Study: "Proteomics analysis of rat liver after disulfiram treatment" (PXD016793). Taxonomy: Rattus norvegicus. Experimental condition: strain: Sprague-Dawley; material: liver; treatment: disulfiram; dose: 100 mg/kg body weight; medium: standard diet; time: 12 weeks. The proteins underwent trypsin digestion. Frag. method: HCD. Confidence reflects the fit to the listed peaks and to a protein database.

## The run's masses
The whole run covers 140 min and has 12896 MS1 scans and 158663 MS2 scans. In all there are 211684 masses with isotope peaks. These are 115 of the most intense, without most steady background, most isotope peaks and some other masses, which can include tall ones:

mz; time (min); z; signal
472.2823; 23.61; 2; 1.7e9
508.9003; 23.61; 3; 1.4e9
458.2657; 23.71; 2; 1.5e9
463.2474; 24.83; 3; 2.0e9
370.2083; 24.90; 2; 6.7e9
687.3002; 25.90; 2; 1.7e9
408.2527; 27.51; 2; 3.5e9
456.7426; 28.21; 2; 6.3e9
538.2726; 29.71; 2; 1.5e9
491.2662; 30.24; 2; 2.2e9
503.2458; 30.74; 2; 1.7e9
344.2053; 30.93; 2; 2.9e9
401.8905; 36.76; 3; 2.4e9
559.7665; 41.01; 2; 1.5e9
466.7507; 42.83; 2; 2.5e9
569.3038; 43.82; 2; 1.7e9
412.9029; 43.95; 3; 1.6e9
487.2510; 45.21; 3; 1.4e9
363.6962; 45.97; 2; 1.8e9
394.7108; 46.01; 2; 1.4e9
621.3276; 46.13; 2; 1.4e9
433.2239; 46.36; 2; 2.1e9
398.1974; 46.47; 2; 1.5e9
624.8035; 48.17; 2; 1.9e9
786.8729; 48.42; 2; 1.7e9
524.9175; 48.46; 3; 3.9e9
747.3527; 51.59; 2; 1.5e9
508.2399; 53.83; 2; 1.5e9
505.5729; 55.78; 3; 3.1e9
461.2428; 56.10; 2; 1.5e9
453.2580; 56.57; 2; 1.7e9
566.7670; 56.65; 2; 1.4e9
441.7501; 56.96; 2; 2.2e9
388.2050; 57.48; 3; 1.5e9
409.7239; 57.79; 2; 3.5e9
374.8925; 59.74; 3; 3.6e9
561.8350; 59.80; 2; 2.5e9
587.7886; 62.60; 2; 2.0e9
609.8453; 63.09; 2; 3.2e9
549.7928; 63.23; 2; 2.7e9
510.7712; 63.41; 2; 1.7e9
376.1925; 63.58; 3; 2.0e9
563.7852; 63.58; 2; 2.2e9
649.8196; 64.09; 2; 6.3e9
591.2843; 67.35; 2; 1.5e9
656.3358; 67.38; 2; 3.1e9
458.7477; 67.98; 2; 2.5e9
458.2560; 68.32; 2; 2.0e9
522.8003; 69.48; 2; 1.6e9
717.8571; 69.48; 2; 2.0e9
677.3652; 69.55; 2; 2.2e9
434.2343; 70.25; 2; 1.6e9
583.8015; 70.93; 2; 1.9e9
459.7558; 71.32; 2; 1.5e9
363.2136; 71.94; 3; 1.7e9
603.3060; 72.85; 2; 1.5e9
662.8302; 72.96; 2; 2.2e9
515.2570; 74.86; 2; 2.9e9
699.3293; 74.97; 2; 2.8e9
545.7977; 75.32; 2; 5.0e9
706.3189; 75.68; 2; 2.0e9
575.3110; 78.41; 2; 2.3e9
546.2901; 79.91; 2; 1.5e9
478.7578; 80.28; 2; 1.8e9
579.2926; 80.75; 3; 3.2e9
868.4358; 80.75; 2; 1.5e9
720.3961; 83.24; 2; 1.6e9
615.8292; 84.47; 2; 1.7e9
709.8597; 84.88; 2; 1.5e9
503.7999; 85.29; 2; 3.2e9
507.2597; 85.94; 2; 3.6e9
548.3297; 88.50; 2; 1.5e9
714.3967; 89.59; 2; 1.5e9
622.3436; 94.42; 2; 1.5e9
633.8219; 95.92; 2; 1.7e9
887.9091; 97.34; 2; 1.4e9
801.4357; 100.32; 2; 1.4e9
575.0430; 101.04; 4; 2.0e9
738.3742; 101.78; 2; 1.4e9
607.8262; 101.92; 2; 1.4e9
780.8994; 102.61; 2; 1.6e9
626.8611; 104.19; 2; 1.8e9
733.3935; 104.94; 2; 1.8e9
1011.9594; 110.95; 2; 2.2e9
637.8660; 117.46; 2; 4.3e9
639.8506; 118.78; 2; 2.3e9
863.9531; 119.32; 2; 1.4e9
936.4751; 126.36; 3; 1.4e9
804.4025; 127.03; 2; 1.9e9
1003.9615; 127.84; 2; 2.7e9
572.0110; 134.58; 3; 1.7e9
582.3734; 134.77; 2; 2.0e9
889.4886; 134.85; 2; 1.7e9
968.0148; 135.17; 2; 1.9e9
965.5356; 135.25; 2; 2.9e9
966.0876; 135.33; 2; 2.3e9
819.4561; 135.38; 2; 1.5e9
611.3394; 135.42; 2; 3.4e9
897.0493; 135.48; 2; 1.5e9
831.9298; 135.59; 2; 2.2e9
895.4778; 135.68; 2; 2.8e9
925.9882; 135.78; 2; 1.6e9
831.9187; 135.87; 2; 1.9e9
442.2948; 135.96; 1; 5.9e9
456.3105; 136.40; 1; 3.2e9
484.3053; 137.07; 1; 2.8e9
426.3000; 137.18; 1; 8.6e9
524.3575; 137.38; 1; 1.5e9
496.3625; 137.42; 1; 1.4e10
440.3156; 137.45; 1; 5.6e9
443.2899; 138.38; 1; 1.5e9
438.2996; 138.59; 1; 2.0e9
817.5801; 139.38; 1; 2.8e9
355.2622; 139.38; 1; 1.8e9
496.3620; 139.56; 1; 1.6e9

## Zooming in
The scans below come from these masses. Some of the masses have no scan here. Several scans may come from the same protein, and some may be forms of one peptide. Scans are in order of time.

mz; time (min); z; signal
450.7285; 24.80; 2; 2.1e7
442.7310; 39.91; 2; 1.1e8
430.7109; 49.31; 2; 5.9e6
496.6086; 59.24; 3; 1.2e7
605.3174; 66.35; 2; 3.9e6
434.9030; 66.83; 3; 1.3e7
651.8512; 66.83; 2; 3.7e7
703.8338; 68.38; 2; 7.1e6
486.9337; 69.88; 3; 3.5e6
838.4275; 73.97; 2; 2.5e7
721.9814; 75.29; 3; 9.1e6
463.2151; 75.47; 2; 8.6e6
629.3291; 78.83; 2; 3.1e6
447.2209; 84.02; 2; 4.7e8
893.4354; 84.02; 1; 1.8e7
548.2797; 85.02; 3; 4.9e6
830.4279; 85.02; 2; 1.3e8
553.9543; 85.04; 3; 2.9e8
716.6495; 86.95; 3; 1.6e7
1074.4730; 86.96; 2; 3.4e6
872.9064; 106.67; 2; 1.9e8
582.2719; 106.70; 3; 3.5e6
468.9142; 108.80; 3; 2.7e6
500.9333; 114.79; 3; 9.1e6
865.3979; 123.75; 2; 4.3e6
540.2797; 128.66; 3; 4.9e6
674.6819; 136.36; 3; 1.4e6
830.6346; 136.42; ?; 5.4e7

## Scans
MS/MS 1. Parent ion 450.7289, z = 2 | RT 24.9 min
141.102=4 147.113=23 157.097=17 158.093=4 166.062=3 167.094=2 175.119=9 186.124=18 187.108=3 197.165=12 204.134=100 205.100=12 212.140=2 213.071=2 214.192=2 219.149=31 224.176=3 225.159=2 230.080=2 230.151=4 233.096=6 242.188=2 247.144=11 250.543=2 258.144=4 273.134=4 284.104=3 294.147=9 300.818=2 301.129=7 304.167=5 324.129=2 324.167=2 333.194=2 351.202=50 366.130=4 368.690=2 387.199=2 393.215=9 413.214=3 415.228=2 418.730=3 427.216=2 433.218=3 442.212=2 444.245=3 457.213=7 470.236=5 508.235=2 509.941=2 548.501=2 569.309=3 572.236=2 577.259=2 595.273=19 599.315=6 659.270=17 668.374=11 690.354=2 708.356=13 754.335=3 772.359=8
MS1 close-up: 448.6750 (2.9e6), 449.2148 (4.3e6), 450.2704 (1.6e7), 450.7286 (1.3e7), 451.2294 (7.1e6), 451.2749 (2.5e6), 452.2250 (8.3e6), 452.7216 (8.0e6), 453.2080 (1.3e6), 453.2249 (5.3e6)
Sequences that fit:
1) KISDYM(+15.99)K	99%
Peak labels:
  147.113 y1
  214.192 a2
  224.176 b2-H2O
  225.159 b2-NH3
  230.151 y2-CH4SO
  242.188 b2
  294.147 y2
  393.215 y3-CH4SO
  418.730 parent-CH4SO(2+)
  427.216 b4-NH3
  442.212 parent-NH3(2+)
  444.245 b4
  457.213 y3
  572.236 y4
  595.273 y5-CH4SO
  659.270 y5
  708.356 y6-CH4SO
  754.335 b6
  772.359 y6

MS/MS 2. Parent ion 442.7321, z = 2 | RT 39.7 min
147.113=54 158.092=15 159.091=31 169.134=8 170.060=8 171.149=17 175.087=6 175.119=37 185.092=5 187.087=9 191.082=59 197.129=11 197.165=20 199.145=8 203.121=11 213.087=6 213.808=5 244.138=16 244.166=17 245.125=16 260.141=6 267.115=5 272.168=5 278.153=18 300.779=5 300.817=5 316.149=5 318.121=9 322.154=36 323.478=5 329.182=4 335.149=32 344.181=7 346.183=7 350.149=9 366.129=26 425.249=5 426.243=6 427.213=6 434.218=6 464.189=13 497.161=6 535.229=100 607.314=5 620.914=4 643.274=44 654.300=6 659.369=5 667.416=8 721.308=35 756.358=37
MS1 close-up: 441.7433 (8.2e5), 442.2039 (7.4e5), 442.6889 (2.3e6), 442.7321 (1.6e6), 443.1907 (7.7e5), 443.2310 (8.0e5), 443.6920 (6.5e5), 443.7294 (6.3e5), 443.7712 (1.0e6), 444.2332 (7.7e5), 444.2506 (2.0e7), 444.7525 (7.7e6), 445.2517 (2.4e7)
Against scan 1, this peptide measures about 15.99 Da lighter. Shared peaks include that scan's y1. Moved by the same mass: scan 1's y2 to 278.153, y5 to 643.274, y6 to 756.358.
Sequences that fit:
1) KISDYMK	95%
Peak labels:
  147.113 y1
  260.141 y2-H2O
  278.153 y2
  316.149 internal ISD
  366.129 internal SDY
  427.213 b4-NH3
  434.218 parent-NH3(2+)
  607.314 b5
  643.274 y5
  756.358 y6

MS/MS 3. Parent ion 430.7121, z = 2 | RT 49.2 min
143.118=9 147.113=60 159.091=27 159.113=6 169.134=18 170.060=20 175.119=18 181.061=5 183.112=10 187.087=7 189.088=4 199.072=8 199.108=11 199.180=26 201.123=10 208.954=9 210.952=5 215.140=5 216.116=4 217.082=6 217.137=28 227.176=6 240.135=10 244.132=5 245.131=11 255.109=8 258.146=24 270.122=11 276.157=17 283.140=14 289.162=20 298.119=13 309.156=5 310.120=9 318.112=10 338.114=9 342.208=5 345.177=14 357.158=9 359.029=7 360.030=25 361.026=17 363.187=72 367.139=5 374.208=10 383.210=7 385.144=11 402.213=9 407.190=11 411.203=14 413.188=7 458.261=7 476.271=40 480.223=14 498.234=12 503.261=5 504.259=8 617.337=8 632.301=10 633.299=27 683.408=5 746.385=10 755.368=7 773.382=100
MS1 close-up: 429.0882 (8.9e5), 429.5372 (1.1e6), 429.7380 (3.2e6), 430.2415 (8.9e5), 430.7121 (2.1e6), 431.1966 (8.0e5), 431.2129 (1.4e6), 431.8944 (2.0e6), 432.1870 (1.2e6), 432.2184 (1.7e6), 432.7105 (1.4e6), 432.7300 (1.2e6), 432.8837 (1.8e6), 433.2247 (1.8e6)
Sequences that fit:
1) SQ(-17.03)WLSEK	70%
2) something else	30%
Peak labels:
  147.113 y1
  159.091 immonium W
  181.061 b2-H2O
  183.112 internal LS-H2O
  189.088 internal SE-CO
  199.072 b2
  201.123 internal LS
  217.082 internal SE
  258.146 y2-H2O
  270.122 internal Q(-17.03)W-CO
  276.157 y2
  298.119 internal Q(-17.03)W
  345.177 y3-H2O
  357.158 a3
  363.187 y3
  367.139 b3-H2O
  411.203 internal Q(-17.03)WL
  458.261 y4-H2O
  476.271 y4
  480.223 b4-H2O
  498.234 b4
  755.368 y6-H2O
  773.382 y6

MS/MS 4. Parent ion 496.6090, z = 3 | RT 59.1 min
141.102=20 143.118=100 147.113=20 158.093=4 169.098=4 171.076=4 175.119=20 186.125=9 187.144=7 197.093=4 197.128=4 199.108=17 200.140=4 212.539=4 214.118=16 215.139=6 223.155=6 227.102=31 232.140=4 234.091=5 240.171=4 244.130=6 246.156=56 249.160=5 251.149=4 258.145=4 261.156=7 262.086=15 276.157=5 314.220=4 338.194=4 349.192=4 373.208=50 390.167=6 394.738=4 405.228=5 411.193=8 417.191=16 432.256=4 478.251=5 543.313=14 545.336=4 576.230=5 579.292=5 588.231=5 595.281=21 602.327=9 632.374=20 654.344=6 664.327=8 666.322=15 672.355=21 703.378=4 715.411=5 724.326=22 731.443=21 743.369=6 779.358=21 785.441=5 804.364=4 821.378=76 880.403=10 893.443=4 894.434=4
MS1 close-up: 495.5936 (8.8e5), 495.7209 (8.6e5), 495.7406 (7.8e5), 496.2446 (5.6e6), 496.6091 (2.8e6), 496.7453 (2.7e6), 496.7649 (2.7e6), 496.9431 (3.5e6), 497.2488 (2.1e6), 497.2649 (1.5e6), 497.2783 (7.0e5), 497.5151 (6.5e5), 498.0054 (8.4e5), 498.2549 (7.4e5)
Sequences that fit:
1) K(+57.02)KPEYLEGLPEK	75%
2) (+57.02)-KKPEYLEGLPEK	10%
3) something else	15%
Positional isomers that this scan does not fully resolve.
Peak labels (first sequence):
  147.113 y1
  258.145 y2-H2O
  276.157 y2
  314.220 b2
  373.208 y3
  543.313 y5
  579.292 y10-NH3(2+)
  654.344 y6-H2O
  672.355 y6
  703.378 b5
  785.441 y7

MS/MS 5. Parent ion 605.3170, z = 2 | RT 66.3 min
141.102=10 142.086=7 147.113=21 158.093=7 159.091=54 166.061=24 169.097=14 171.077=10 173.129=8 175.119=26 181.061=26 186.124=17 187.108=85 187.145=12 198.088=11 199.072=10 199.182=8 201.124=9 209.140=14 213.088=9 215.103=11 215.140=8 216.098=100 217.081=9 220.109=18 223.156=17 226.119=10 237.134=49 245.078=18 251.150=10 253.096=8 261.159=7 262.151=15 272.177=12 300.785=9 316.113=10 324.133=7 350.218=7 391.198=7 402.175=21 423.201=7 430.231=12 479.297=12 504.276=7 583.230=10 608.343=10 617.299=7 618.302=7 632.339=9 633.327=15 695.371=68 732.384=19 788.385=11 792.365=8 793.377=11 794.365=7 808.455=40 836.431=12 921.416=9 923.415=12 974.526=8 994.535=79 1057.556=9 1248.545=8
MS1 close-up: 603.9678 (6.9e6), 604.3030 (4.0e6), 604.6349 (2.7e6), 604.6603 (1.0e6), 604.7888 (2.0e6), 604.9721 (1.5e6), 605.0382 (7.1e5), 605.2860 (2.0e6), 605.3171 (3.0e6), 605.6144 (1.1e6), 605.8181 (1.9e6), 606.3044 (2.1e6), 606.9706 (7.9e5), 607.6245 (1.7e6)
Sequences that fit:
1) SQWLSEK(+57.02)FK	40%
2) SQWLSEKFK(+57.02)	30%
3) something else	30%
Positional isomers that this scan does not fully resolve.
Peak labels (first sequence):
  147.113 y1
  159.091 immonium W
  198.088 b2-H2O
  199.072 b2-NH3
  216.098 b2
  402.175 b3
  479.297 y3
  608.343 y4
  695.371 y5
  808.455 y6
  994.535 y7

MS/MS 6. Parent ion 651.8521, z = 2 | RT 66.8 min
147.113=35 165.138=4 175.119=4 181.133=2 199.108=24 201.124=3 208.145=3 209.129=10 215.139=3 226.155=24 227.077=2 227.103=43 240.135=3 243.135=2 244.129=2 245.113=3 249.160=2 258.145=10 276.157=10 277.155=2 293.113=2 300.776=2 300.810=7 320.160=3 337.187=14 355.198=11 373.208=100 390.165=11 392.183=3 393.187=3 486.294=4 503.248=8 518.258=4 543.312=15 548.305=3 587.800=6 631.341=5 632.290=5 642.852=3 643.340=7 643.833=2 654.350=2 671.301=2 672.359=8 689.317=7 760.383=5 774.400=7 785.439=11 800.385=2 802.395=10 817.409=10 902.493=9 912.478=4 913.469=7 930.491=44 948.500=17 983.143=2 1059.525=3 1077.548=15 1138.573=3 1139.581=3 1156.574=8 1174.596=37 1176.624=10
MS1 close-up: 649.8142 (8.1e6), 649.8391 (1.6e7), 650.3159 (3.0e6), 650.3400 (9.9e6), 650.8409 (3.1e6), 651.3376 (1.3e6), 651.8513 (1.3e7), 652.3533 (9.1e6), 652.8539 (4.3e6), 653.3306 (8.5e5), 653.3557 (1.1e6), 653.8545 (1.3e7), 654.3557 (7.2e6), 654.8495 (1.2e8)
Sequences that fit:
1) KPEYLEGLPEK	99%
Peak labels:
  147.113 y1
  199.108 internal PE-CO
  208.145 b2-H2O
  209.129 b2-NH3
  215.139 internal LE-CO
  226.155 b2
  227.103 internal PE
  243.135 internal LE
  249.160 internal YL-CO
  258.145 y2-H2O
  276.157 y2
  277.155 internal YL
  293.113 internal EY
  337.187 b3-H2O
  355.198 b3
  373.208 y3
  390.165 internal PEY
  486.294 y4
  503.248 internal PEYL
  518.258 b4
  543.312 y5
  587.800 y10(2+)
  631.341 b5
  632.290 internal PEYLE
  642.852 parent-H2O(2+)
  643.340 parent-NH3(2+)
  654.350 y6-H2O
  672.359 y6
  689.317 internal PEYLEG
  760.383 b6
  785.439 y7
  800.385 b7-NH3
  817.409 b7
  902.493 a8
  912.478 b8-H2O
  913.469 b8-NH3
  930.491 b8
  948.500 y8
  1059.525 y9-H2O
  1077.548 y9
  1138.573 b10-H2O
  1139.581 b10-H2O isotope
  1156.574 b10
  1174.596 y10

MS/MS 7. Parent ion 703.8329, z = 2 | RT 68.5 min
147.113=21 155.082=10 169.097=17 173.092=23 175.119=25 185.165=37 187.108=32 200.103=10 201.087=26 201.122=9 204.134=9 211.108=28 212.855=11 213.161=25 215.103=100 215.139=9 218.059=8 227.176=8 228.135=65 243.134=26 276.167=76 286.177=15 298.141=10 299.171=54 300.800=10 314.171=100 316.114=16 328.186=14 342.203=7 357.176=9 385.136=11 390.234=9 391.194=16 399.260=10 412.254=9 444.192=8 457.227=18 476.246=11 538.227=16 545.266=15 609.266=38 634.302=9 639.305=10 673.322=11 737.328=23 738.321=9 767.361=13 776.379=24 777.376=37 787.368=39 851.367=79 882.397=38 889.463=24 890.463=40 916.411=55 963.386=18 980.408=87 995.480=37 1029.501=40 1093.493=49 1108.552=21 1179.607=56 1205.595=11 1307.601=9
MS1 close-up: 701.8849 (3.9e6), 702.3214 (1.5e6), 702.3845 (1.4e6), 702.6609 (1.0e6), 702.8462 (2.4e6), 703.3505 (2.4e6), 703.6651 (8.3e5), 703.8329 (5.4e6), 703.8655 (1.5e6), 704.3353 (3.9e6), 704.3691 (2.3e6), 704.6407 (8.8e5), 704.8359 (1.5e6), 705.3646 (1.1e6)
Sequences that fit:
1) VDVLENQAM(+15.99)DTR	99%
Peak labels:
  175.119 y1
  187.108 a2
  215.103 b2
  276.167 y2
  286.177 a3
  314.171 b3
  328.186 internal DVL
  342.203 internal VLE
  357.176 internal LEN
  391.194 y3
  457.227 internal DVLE
  538.227 y4
  545.266 y5-CH4SO
  609.266 y5
  673.322 y6-CH4SO
  737.328 y6
  787.368 y7-CH4SO
  851.367 y7
  916.411 y8-CH4SO
  963.386 y8-NH3
  980.408 y8
  1029.501 y9-CH4SO
  1093.493 y9
  1307.601 y11

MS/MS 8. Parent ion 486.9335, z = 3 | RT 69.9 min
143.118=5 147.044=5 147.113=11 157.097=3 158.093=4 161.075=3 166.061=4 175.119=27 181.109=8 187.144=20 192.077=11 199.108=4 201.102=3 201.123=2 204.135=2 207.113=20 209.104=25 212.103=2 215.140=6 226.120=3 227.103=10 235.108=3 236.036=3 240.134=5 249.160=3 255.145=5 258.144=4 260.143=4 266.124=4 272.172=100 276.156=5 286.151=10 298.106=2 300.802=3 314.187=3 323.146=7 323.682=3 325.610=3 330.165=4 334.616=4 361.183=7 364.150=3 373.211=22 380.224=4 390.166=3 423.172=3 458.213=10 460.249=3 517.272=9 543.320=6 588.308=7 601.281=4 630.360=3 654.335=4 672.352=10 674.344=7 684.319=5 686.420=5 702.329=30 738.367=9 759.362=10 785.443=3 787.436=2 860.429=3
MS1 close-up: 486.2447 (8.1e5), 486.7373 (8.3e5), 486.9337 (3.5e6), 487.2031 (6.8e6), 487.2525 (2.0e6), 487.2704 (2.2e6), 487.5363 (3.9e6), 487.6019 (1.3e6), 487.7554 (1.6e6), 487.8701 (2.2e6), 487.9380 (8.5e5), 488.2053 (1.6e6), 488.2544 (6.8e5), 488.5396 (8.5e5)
Sequences that fit:
1) (+27.99)-KKPEYLEGLPEK	30%
2) K(+27.99)KPEYLEGLPEK	5%
3) something else	65%
Positional isomers that this scan does not fully resolve.
Peak labels (first sequence):
  147.113 y1
  157.097 b1
  258.144 y2-H2O
  276.156 y2
  373.211 y3
  543.320 y5
  654.335 y6-H2O
  672.352 y6
  674.344 b5
  785.443 y7
  787.436 b6

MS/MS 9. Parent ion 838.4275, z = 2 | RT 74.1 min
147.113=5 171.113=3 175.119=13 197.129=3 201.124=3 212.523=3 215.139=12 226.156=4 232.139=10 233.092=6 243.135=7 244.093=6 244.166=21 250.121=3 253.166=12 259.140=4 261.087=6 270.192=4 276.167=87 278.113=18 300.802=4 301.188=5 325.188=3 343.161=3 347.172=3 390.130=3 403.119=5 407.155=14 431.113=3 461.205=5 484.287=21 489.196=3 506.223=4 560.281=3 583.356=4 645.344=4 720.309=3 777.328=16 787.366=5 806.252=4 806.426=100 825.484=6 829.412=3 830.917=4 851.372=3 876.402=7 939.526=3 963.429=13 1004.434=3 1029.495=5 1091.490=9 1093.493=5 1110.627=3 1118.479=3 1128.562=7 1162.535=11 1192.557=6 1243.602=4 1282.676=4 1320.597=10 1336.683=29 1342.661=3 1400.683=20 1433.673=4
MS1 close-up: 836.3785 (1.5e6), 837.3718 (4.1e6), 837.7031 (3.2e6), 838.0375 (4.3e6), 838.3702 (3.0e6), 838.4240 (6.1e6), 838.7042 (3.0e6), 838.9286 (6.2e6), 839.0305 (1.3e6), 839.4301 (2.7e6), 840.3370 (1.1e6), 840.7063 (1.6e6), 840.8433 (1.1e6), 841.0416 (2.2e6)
Against scan 7, this peptide measures about 269.19 Da heavier. The peaks in common include that scan's y1, y2, y7 and y9. Shifted by that mass: that scan's b2 to 484.287 (b4 here), b3 to 583.356 (b5 here).
Sequences that fit:
1) IRVDVLENQAM(+15.99)DTR	99%
Peak labels:
  175.119 y1
  253.166 b2-NH3
  259.140 y2-NH3
  270.192 b2
  276.167 y2
  484.287 b4
  583.356 b5
  787.366 y7-CH4SO
  806.426 parent-CH4SO(2+)
  825.484 b7
  829.412 parent-H2O(2+)
  851.372 y7
  939.526 b8
  1029.495 y9-CH4SO
  1093.493 y9
  1128.562 y10-CH4SO
  1192.557 y10
  1336.683 b12-CH4SO
  1342.661 y12-CH4SO
  1400.683 b12
Likely co-fragmented peptide: EILGTAQSVGC(+57.02)NVDGR (2+), giving y2 232.139, b2 243.135, y5 560.281, y6 720.309, y7 777.328, y8 876.402, y9 963.429, y10 1091.490, y13 1320.597, y14 1433.673

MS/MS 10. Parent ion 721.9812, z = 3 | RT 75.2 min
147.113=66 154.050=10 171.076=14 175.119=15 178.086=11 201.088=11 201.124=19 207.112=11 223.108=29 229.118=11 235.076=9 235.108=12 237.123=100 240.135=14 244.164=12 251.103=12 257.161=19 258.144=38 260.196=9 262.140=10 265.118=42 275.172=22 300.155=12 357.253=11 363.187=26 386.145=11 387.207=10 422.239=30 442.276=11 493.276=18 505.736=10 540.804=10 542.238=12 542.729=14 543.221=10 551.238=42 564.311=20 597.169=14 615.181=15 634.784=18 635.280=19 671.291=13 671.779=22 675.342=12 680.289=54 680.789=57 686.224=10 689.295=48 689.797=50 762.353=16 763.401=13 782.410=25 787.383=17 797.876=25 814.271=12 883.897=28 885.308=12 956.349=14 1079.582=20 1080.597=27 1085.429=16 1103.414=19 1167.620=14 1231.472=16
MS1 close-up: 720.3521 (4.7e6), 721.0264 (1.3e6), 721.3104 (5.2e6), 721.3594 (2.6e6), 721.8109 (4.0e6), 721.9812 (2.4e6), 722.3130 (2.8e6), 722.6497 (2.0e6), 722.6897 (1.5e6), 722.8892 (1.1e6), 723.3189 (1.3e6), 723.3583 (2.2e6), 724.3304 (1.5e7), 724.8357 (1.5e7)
Sequences that fit:
1) YSM(+15.99)GDAPDYDRSQWLSEK	90%
Peak labels:
  147.113 y1
  223.108 a2
  251.103 b2
  258.144 y2-H2O
  363.187 y3
  762.353 y12(2+)
  797.876 y13(2+)
  883.897 y15(2+)

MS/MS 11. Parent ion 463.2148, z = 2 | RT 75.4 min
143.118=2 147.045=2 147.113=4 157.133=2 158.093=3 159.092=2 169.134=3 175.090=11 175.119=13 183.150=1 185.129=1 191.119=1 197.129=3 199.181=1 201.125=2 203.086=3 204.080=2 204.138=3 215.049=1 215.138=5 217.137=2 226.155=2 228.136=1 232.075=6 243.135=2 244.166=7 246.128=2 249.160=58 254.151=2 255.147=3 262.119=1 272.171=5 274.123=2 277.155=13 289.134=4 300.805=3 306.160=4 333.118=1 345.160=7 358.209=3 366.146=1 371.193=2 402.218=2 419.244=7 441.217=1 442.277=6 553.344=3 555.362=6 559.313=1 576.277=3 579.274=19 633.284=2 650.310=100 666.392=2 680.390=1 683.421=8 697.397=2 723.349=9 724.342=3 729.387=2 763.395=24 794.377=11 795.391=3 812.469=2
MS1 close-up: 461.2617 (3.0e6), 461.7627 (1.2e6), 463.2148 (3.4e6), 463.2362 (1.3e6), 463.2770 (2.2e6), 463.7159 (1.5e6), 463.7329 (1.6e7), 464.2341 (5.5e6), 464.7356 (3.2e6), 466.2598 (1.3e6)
Sequences that fit:
1) MAFW(+31.99)NPK	40%
2) something else	60%
Peak labels:
  147.113 y1
  159.092 immonium W
  175.090 a2
  203.086 b2
  226.155 y2-H2O
  244.166 y2
  358.209 y3
  576.277 y4
  723.349 y5
  794.377 y6

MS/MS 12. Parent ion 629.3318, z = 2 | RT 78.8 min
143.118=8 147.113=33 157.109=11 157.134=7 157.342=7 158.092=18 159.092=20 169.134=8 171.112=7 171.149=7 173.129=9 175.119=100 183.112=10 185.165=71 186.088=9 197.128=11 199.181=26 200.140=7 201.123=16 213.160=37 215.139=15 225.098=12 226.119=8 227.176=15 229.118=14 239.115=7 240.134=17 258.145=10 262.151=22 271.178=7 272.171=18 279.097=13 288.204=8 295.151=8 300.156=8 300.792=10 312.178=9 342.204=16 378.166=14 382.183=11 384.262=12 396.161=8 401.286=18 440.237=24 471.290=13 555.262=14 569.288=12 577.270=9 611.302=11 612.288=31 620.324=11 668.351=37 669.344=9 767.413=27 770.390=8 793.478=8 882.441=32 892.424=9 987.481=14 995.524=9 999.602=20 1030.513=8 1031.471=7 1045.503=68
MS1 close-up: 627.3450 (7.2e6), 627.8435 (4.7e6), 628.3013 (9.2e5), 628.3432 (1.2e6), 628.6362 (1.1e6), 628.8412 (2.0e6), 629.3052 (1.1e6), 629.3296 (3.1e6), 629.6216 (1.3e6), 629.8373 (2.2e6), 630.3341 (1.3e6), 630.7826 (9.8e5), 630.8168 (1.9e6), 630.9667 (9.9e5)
Sequences that fit:
1) LVYDVLDQHR	99%
Peak labels:
  157.109 y1-H2O
  158.092 y1-NH3
  175.119 y1
  185.165 a2
  201.123 internal LD-CO
  213.160 b2
  229.118 internal LD
  279.097 internal YD
  295.151 y2-NH3
  312.178 y2
  378.166 internal VYD
  440.237 y3
  555.262 y4
  620.324 parent-H2O(2+)
  668.351 y5
  767.413 y6
  882.441 y7
  1045.503 y8

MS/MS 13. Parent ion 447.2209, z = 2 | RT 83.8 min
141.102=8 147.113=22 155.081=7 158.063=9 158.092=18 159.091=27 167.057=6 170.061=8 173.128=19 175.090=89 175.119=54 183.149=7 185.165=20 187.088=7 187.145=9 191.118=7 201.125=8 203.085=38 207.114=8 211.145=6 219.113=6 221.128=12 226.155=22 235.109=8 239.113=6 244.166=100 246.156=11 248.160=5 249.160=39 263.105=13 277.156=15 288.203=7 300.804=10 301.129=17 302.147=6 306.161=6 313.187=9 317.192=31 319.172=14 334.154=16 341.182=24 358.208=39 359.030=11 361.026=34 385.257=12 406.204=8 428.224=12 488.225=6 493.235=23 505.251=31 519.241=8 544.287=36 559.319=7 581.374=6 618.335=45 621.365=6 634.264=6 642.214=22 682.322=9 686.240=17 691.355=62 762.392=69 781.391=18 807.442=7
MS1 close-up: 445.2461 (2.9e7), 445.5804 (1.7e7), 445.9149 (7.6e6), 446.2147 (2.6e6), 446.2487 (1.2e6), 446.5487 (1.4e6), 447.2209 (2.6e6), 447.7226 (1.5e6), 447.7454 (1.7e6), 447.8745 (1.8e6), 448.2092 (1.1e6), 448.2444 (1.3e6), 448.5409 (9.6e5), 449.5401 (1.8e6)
Sequences that fit:
1) MAFWNPK	99%
Peak labels:
  147.113 y1
  159.091 immonium W
  175.090 a2
  191.118 internal AF-CO
  203.085 b2
  219.113 internal AF
  226.155 y2-H2O
  244.166 y2
  301.129 internal WN
  306.161 internal FW-CO
  334.154 internal FW
  341.182 y3-NH3
  358.208 y3
  544.287 y4
  691.355 y5
  762.392 y6

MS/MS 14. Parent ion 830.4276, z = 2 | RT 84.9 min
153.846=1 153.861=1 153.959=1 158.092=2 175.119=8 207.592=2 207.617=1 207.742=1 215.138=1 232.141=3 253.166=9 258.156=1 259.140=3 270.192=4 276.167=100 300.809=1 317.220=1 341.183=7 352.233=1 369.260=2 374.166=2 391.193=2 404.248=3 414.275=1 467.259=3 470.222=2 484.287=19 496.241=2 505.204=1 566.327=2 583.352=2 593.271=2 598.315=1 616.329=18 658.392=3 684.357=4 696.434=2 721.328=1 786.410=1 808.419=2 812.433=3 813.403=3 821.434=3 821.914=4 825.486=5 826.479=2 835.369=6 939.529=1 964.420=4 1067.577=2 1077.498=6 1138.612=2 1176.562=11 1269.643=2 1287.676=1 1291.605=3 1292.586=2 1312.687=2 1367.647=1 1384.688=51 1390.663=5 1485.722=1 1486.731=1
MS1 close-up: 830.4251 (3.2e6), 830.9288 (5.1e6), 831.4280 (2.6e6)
Compared with scan 9, the neutral mass is about 16.00 Da lighter. Shared peaks include scan 9's b2, b4, b5, b7, b8, y1 and y2. Moved by the same mass: scan 9's b12 to 1384.688, y7 to 835.369, y9 to 1077.498, y10 to 1176.562.
Sequences that fit:
1) IRVDVLENQAMDTR	99%
Peak labels:
  158.092 y1-NH3
  175.119 y1
  253.166 b2-NH3
  258.156 y2-H2O
  259.140 y2-NH3
  270.192 b2
  276.167 y2
  352.233 b3-NH3
  369.260 b3
  374.166 y3-NH3
  391.193 y3
  467.259 b4-NH3
  484.287 b4
  505.204 y4-NH3
  566.327 b5-NH3
  583.352 b5
  593.271 y5
  696.434 b6
  721.328 y6
  821.434 parent-H2O(2+)
  821.914 parent-NH3(2+)
  825.486 b7
  835.369 y7
  939.529 b8
  964.420 y8
  1067.577 b9
  1077.498 y9
  1138.612 b10
  1176.562 y10
  1269.643 b11
  1291.605 y11
  1367.647 b12-NH3
  1384.688 b12
  1390.663 y12
  1485.722 b13
  1486.731 b13 isotope

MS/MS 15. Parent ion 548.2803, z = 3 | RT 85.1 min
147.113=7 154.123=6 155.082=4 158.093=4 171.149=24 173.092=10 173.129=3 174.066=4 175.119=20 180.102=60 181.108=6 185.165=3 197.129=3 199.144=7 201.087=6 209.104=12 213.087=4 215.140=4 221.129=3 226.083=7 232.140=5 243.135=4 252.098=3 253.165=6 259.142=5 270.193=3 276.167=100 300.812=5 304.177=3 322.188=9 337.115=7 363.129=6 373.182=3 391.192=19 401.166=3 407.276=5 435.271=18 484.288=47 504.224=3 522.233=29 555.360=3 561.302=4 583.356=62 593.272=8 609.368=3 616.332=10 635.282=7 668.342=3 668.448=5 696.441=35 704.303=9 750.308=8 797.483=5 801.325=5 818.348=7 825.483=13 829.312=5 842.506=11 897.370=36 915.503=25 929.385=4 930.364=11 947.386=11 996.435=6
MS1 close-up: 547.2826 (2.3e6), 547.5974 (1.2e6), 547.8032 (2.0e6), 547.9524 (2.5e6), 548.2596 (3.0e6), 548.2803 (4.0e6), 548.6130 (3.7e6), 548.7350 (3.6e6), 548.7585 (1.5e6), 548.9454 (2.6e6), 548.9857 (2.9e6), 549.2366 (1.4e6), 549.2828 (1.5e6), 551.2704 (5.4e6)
Sequences that fit:
1) IRVDVLEN(-17.03)QAMDTR	40%
2) IRVDVLENQ(-17.03)AMDTR	35%
3) something else	25%
Positional isomers that this scan does not fully resolve.
Peak labels (first sequence):
  158.093 y1-NH3
  175.119 y1
  215.140 internal LE-CO
  226.083 internal N(-17.03)Q
  243.135 internal LE
  253.165 b2-NH3
  259.142 y2-NH3
  270.193 b2
  276.167 y2
  373.182 y3-H2O
  391.192 y3
  401.166 y7-NH3(2+)
  484.288 b4
  504.224 y4-H2O
  522.233 y4
  555.360 a5
  561.302 b10(2+)
  583.356 b5
  593.272 y5
  668.448 a6
  696.441 b6
  704.303 y6-NH3
  797.483 a7
  801.325 y7-NH3
  818.348 y7
  825.483 b7
  929.385 y8-H2O
  930.364 y8-NH3
  947.386 y8

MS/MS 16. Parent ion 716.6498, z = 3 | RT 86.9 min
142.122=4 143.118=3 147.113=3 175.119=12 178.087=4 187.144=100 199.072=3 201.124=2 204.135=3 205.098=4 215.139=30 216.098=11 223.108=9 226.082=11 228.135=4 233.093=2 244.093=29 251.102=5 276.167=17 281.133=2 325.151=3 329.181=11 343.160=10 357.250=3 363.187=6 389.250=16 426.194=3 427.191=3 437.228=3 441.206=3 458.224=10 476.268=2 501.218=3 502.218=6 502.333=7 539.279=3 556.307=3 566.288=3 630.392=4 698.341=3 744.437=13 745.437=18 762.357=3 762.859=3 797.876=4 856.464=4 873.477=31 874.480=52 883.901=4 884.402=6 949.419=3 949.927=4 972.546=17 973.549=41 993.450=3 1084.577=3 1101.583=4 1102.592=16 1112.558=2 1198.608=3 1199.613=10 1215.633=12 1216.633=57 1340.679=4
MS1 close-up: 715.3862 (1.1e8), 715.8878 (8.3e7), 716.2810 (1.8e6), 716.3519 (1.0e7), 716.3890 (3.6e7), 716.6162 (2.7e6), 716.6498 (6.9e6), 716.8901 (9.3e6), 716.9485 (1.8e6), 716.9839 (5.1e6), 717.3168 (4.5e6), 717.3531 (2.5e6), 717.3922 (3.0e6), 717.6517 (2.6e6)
Compared with scan 10, the neutral mass is about 15.99 Da lighter. Shared peaks include that scan's b2, y1, y3, y12(2+), y13(2+) and y15(2+).
Sequences that fit:
1) YSMGDAPDYDRSQWLSEK	90%
Peak labels:
  147.113 y1
  223.108 a2
  233.093 b2-H2O
  251.102 b2
  363.187 y3
  476.268 y4
  762.357 y12(2+)
  762.859 y12(2+) isotope
  797.876 y13(2+)
  883.901 y15(2+)
  884.402 y15(2+) isotope
  949.419 y16(2+)
  949.927 y16(2+) isotope

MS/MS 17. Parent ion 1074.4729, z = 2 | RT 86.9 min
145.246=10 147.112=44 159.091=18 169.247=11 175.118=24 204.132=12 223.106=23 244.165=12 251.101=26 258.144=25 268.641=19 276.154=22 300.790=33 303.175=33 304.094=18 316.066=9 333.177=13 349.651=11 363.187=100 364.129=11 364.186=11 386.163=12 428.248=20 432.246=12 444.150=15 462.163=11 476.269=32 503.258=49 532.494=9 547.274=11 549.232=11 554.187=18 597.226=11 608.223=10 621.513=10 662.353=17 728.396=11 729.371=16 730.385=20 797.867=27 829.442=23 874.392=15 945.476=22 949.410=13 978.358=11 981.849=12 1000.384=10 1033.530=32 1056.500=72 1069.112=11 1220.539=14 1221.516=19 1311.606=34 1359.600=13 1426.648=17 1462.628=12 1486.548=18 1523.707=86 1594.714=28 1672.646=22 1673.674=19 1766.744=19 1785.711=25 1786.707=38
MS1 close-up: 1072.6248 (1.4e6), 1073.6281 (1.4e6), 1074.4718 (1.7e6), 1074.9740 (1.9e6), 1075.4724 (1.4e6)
The same neutral mass as scan 16, at another charge and at about the same time. Shared peaks include that scan's b2, y1, y3, y4, y13(2+) and y16(2+).
Sequences that fit:
1) YSMGDAPDYDRSQWLSEK	99%
Peak labels:
  147.112 y1
  159.091 immonium W
  223.106 a2
  251.101 b2
  258.144 y2-H2O
  276.154 y2
  304.094 internal MGD
  363.187 y3
  364.129 b3-H2O
  476.269 y4
  554.187 b5
  662.353 y5
  797.867 y13(2+)
  949.410 y16(2+)
  1000.384 b9
  1033.530 y8
  1311.606 y10
  1426.648 y11
  1523.707 y12
  1594.714 y13
  1672.646 b14
  1785.711 b15
  1786.707 b15 isotope

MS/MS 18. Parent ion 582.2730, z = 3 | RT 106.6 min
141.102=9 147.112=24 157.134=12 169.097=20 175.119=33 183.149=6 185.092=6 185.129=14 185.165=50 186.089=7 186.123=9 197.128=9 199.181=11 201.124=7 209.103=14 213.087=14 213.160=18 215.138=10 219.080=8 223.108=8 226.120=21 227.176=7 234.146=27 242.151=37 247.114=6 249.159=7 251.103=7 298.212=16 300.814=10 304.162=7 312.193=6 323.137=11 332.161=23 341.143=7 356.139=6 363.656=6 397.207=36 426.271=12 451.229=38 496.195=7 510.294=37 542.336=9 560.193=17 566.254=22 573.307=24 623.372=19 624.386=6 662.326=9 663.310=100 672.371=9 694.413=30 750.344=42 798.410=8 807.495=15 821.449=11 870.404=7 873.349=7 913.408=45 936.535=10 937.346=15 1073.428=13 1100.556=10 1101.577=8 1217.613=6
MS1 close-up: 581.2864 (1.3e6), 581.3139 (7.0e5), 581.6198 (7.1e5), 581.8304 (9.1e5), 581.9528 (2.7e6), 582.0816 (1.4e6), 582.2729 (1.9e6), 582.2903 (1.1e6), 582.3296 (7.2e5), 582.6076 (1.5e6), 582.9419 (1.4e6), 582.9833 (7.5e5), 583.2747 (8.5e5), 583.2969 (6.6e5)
Sequences that fit:
1) LQLAM(+15.99)VC(+57.02)YSPDFER	99%
Peak labels:
  175.119 y1
  226.120 y3(2+)
  242.151 b2
  304.162 y2
  332.161 y5(2+)
  426.271 b4
  451.229 y3
  566.254 y4
  573.307 b5
  663.310 y5
  672.371 b6
  750.344 y6
  913.408 y7
  1073.428 y8
Likely co-fragmented peptide: AHM(+15.99)GM(+15.99)FTELAILYSK (3+), giving y1 147.112, b2 209.103, y2 234.146, b3 356.139, y3 397.207, y4 510.294, b5 560.193, y5 623.372, y6 694.413, y7 807.495, y8 936.535

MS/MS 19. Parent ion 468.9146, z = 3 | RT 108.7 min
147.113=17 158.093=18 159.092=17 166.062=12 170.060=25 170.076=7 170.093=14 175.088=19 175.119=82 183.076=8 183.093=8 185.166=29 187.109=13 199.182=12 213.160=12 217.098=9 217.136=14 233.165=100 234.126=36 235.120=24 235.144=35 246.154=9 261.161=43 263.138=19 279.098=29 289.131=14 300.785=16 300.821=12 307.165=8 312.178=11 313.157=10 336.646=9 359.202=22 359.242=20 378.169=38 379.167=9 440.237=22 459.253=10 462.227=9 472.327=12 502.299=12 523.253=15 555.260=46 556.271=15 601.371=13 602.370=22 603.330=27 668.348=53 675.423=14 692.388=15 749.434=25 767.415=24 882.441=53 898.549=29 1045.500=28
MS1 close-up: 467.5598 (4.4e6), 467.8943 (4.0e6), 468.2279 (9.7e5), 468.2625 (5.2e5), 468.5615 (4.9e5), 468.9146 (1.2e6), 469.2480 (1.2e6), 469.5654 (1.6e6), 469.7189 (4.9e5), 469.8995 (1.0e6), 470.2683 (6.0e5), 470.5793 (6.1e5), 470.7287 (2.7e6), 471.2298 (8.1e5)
Against scan 12, the neutral mass is about 147.07 Da heavier. The peaks in common include that scan's y1, y2, y3, y4, y5, y6, y7 and y8.
Sequences that fit:
1) FLVYDVLDQHR	99%
Peak labels:
  158.093 y1-NH3
  175.119 y1
  185.166 internal LV-CO
  213.160 internal LV
  233.165 a2
  235.144 internal VY-CO
  261.161 b2
  263.138 internal VY
  279.098 internal YD
  312.178 y2
  378.169 internal VYD
  440.237 y3
  523.253 y8(2+)
  555.260 y4
  668.348 y5
  767.415 y6
  882.441 y7
  1045.500 y8

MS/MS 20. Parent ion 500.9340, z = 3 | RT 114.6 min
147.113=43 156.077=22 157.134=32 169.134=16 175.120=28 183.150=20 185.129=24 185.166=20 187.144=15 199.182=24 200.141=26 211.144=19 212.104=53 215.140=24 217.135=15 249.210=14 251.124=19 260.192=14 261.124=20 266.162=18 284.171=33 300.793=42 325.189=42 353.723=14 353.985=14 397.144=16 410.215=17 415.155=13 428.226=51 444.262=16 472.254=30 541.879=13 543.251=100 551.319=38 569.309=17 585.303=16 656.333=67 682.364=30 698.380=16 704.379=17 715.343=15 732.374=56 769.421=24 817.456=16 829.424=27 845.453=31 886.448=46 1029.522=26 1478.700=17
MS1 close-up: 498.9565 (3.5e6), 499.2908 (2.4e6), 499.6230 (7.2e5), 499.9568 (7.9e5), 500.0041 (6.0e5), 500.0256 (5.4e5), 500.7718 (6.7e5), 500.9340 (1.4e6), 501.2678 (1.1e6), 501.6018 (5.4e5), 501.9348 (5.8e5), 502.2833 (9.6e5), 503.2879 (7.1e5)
Sequences that fit:
1) FPNLPYLIDGSHK	99%
Peak labels:
  147.113 y1
  217.135 a2
  266.162 y2-H2O
  284.171 y2
  325.189 internal PNL
  397.144 internal DGSH
  410.215 y4-H2O
  428.226 y4
  444.262 a4
  472.254 b4
  543.251 y5
  569.309 b5
  585.303 internal PNLPY
  656.333 y6
  704.379 a6
  715.343 b6-NH3
  732.374 b6
  769.421 y7
  817.456 a7
  845.453 b7
  1029.522 y9

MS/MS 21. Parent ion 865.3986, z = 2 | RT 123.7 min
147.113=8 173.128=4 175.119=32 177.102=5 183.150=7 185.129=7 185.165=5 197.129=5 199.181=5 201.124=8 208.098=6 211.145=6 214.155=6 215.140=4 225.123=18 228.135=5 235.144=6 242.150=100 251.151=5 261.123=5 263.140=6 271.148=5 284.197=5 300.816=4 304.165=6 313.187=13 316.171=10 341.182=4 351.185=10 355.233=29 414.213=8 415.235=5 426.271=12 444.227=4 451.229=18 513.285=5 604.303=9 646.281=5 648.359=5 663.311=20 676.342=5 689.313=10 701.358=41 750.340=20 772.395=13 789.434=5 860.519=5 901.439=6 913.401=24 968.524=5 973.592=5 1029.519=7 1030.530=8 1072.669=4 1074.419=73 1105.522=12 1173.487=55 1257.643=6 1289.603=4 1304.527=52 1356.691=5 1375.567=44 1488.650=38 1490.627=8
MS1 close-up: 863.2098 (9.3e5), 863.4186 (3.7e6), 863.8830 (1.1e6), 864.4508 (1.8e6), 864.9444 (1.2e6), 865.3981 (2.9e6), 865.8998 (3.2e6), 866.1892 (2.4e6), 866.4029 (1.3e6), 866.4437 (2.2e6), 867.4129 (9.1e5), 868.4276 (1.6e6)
Sequences that fit: unidentified

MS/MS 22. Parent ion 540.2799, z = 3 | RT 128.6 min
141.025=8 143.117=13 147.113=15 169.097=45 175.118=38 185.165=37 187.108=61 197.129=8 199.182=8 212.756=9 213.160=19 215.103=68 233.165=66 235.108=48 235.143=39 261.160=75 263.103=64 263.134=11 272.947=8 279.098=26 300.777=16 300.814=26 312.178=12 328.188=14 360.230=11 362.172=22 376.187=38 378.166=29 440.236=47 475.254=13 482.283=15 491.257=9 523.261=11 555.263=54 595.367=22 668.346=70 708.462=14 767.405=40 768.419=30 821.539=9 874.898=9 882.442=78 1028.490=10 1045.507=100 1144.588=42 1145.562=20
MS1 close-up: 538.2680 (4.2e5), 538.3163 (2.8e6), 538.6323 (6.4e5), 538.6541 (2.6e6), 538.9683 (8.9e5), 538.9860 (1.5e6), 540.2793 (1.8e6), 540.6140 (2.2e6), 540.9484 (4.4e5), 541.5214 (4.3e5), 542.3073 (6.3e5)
Against scan 19, the neutral mass is about 214.10 Da heavier. Shared peaks include that scan's y1, y2, y3, y4, y5, y7, y8 and y8(2+). Moved by the same mass: scan 19's b2 to 475.254 (b4 here).
Sequences that fit:
1) VDFLVYDVLDQHR	99%
Peak labels:
  175.118 y1
  185.165 internal LV-CO
  187.108 a2
  213.160 internal LV
  215.103 b2
  233.165 internal FL-CO
  235.108 internal DF-CO
  261.160 internal FL
  263.103 internal DF
  279.098 internal YD
  312.178 y2
  328.188 internal DVL
  360.230 internal FLV
  362.172 b3
  376.187 internal DFL
  378.166 internal VYD
  440.236 y3
  475.254 b4
  523.261 y8(2+)
  555.263 y4
  668.346 y5
  882.442 y7
  1045.507 y8

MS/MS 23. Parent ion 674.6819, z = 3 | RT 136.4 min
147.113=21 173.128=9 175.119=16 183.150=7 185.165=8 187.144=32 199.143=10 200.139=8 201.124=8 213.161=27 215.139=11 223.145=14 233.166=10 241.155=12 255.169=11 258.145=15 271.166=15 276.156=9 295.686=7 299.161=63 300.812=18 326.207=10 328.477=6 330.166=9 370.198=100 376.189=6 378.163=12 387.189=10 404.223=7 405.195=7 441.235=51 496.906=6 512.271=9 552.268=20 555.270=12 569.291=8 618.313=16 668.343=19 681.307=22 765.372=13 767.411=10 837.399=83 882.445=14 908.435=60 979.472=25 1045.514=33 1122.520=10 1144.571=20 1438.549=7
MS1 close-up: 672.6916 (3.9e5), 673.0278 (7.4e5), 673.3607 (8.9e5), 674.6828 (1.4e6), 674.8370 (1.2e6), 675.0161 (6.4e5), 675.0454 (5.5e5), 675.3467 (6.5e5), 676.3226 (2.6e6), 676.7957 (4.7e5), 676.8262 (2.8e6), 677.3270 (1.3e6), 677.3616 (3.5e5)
Compared with scan 22, the neutral mass is about 403.21 Da heavier. Shared peaks include scan 22's y1, y4, y5, y7 and y8. Moved by the same mass: that scan's b2 to 618.313 (b5 here), b3 to 765.372 (b6 here).
Sequences that fit:
1) (+26.02)-ITYVDFLVYDVLDQHR	90%
Peak labels:
  175.119 y1
  213.161 a2
  223.145 b2-H2O
  241.155 b2
  376.189 internal DFL
  378.163 internal YVD
  404.223 b3
  555.270 y4
  618.313 b5
  668.343 y5
  765.372 b6
  767.411 y6
  882.445 y7
  1045.514 y8
  1144.571 y9

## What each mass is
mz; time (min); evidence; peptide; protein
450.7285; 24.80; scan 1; KISDYM(+15.99)K; Gstm2 (or a close relative)
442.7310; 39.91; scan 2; KISDYMK; Gstm2 (or a close relative)
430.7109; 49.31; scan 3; SQ(-17.03)WLSEK (uncertain); Gstm2 (or a close relative), if the peptide is right
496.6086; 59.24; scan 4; K(+57.02)KPEYLEGLPEK (site uncertain); Gstm2
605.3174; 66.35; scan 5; SQWLSEK(+57.02)FK (only a guess); Gstm2 (or a close relative), if the peptide is right
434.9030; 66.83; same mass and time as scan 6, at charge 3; KPEYLEGLPEK; Gstm2
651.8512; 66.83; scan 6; KPEYLEGLPEK; Gstm2
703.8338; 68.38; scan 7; VDVLENQAM(+15.99)DTR; Gstm2
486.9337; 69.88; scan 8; (+27.99)-KKPEYLEGLPEK (only a guess); Gstm2, if the peptide is right
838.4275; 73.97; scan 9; IRVDVLENQAM(+15.99)DTR; Gstm2
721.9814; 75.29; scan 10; YSM(+15.99)GDAPDYDRSQWLSEK; Gstm2
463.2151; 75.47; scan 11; MAFW(+31.99)NPK (only a guess); Gstm2, if the peptide is right
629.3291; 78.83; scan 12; LVYDVLDQHR; Gstm2
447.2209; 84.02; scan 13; MAFWNPK; Gstm2
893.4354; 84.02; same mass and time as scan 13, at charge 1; MAFWNPK; Gstm2
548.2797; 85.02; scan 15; IRVDVLEN(-17.03)QAMDTR (only a guess); Gstm2, if the peptide is right
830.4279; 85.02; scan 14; IRVDVLENQAMDTR; Gstm2
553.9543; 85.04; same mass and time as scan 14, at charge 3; IRVDVLENQAMDTR; Gstm2
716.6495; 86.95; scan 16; YSMGDAPDYDRSQWLSEK; Gstm2
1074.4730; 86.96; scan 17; YSMGDAPDYDRSQWLSEK; Gstm2
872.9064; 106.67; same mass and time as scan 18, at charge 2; LQLAM(+15.99)VC(+57.02)YSPDFER; Gstm2
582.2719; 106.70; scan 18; LQLAM(+15.99)VC(+57.02)YSPDFER; Gstm2
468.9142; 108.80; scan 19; FLVYDVLDQHR; Gstm2
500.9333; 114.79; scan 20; FPNLPYLIDGSHK; Gstm2 (or a close relative)
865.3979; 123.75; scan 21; no label; -
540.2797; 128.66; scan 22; VDFLVYDVLDQHR; Gstm2
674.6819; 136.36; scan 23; (+26.02)-ITYVDFLVYDVLDQHR; Gstm2
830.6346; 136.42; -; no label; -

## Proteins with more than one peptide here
- Scans 1, 2, 4, 6, 7, 9, 10, 12, 13, 14, 16, 17, 18, 19, 20, 22 and 23: 13 peptides of Glutathione S-transferase Mu 2 (Gstm2, P08010). These scans cover residues 33-50, 57-69, 95-134, 153-168, 193-199 and 212-218 of its 218 residues. 2 of the peptides could also come from a close relative. Scans 3, 5, 8, 11 and 15 may belong here too.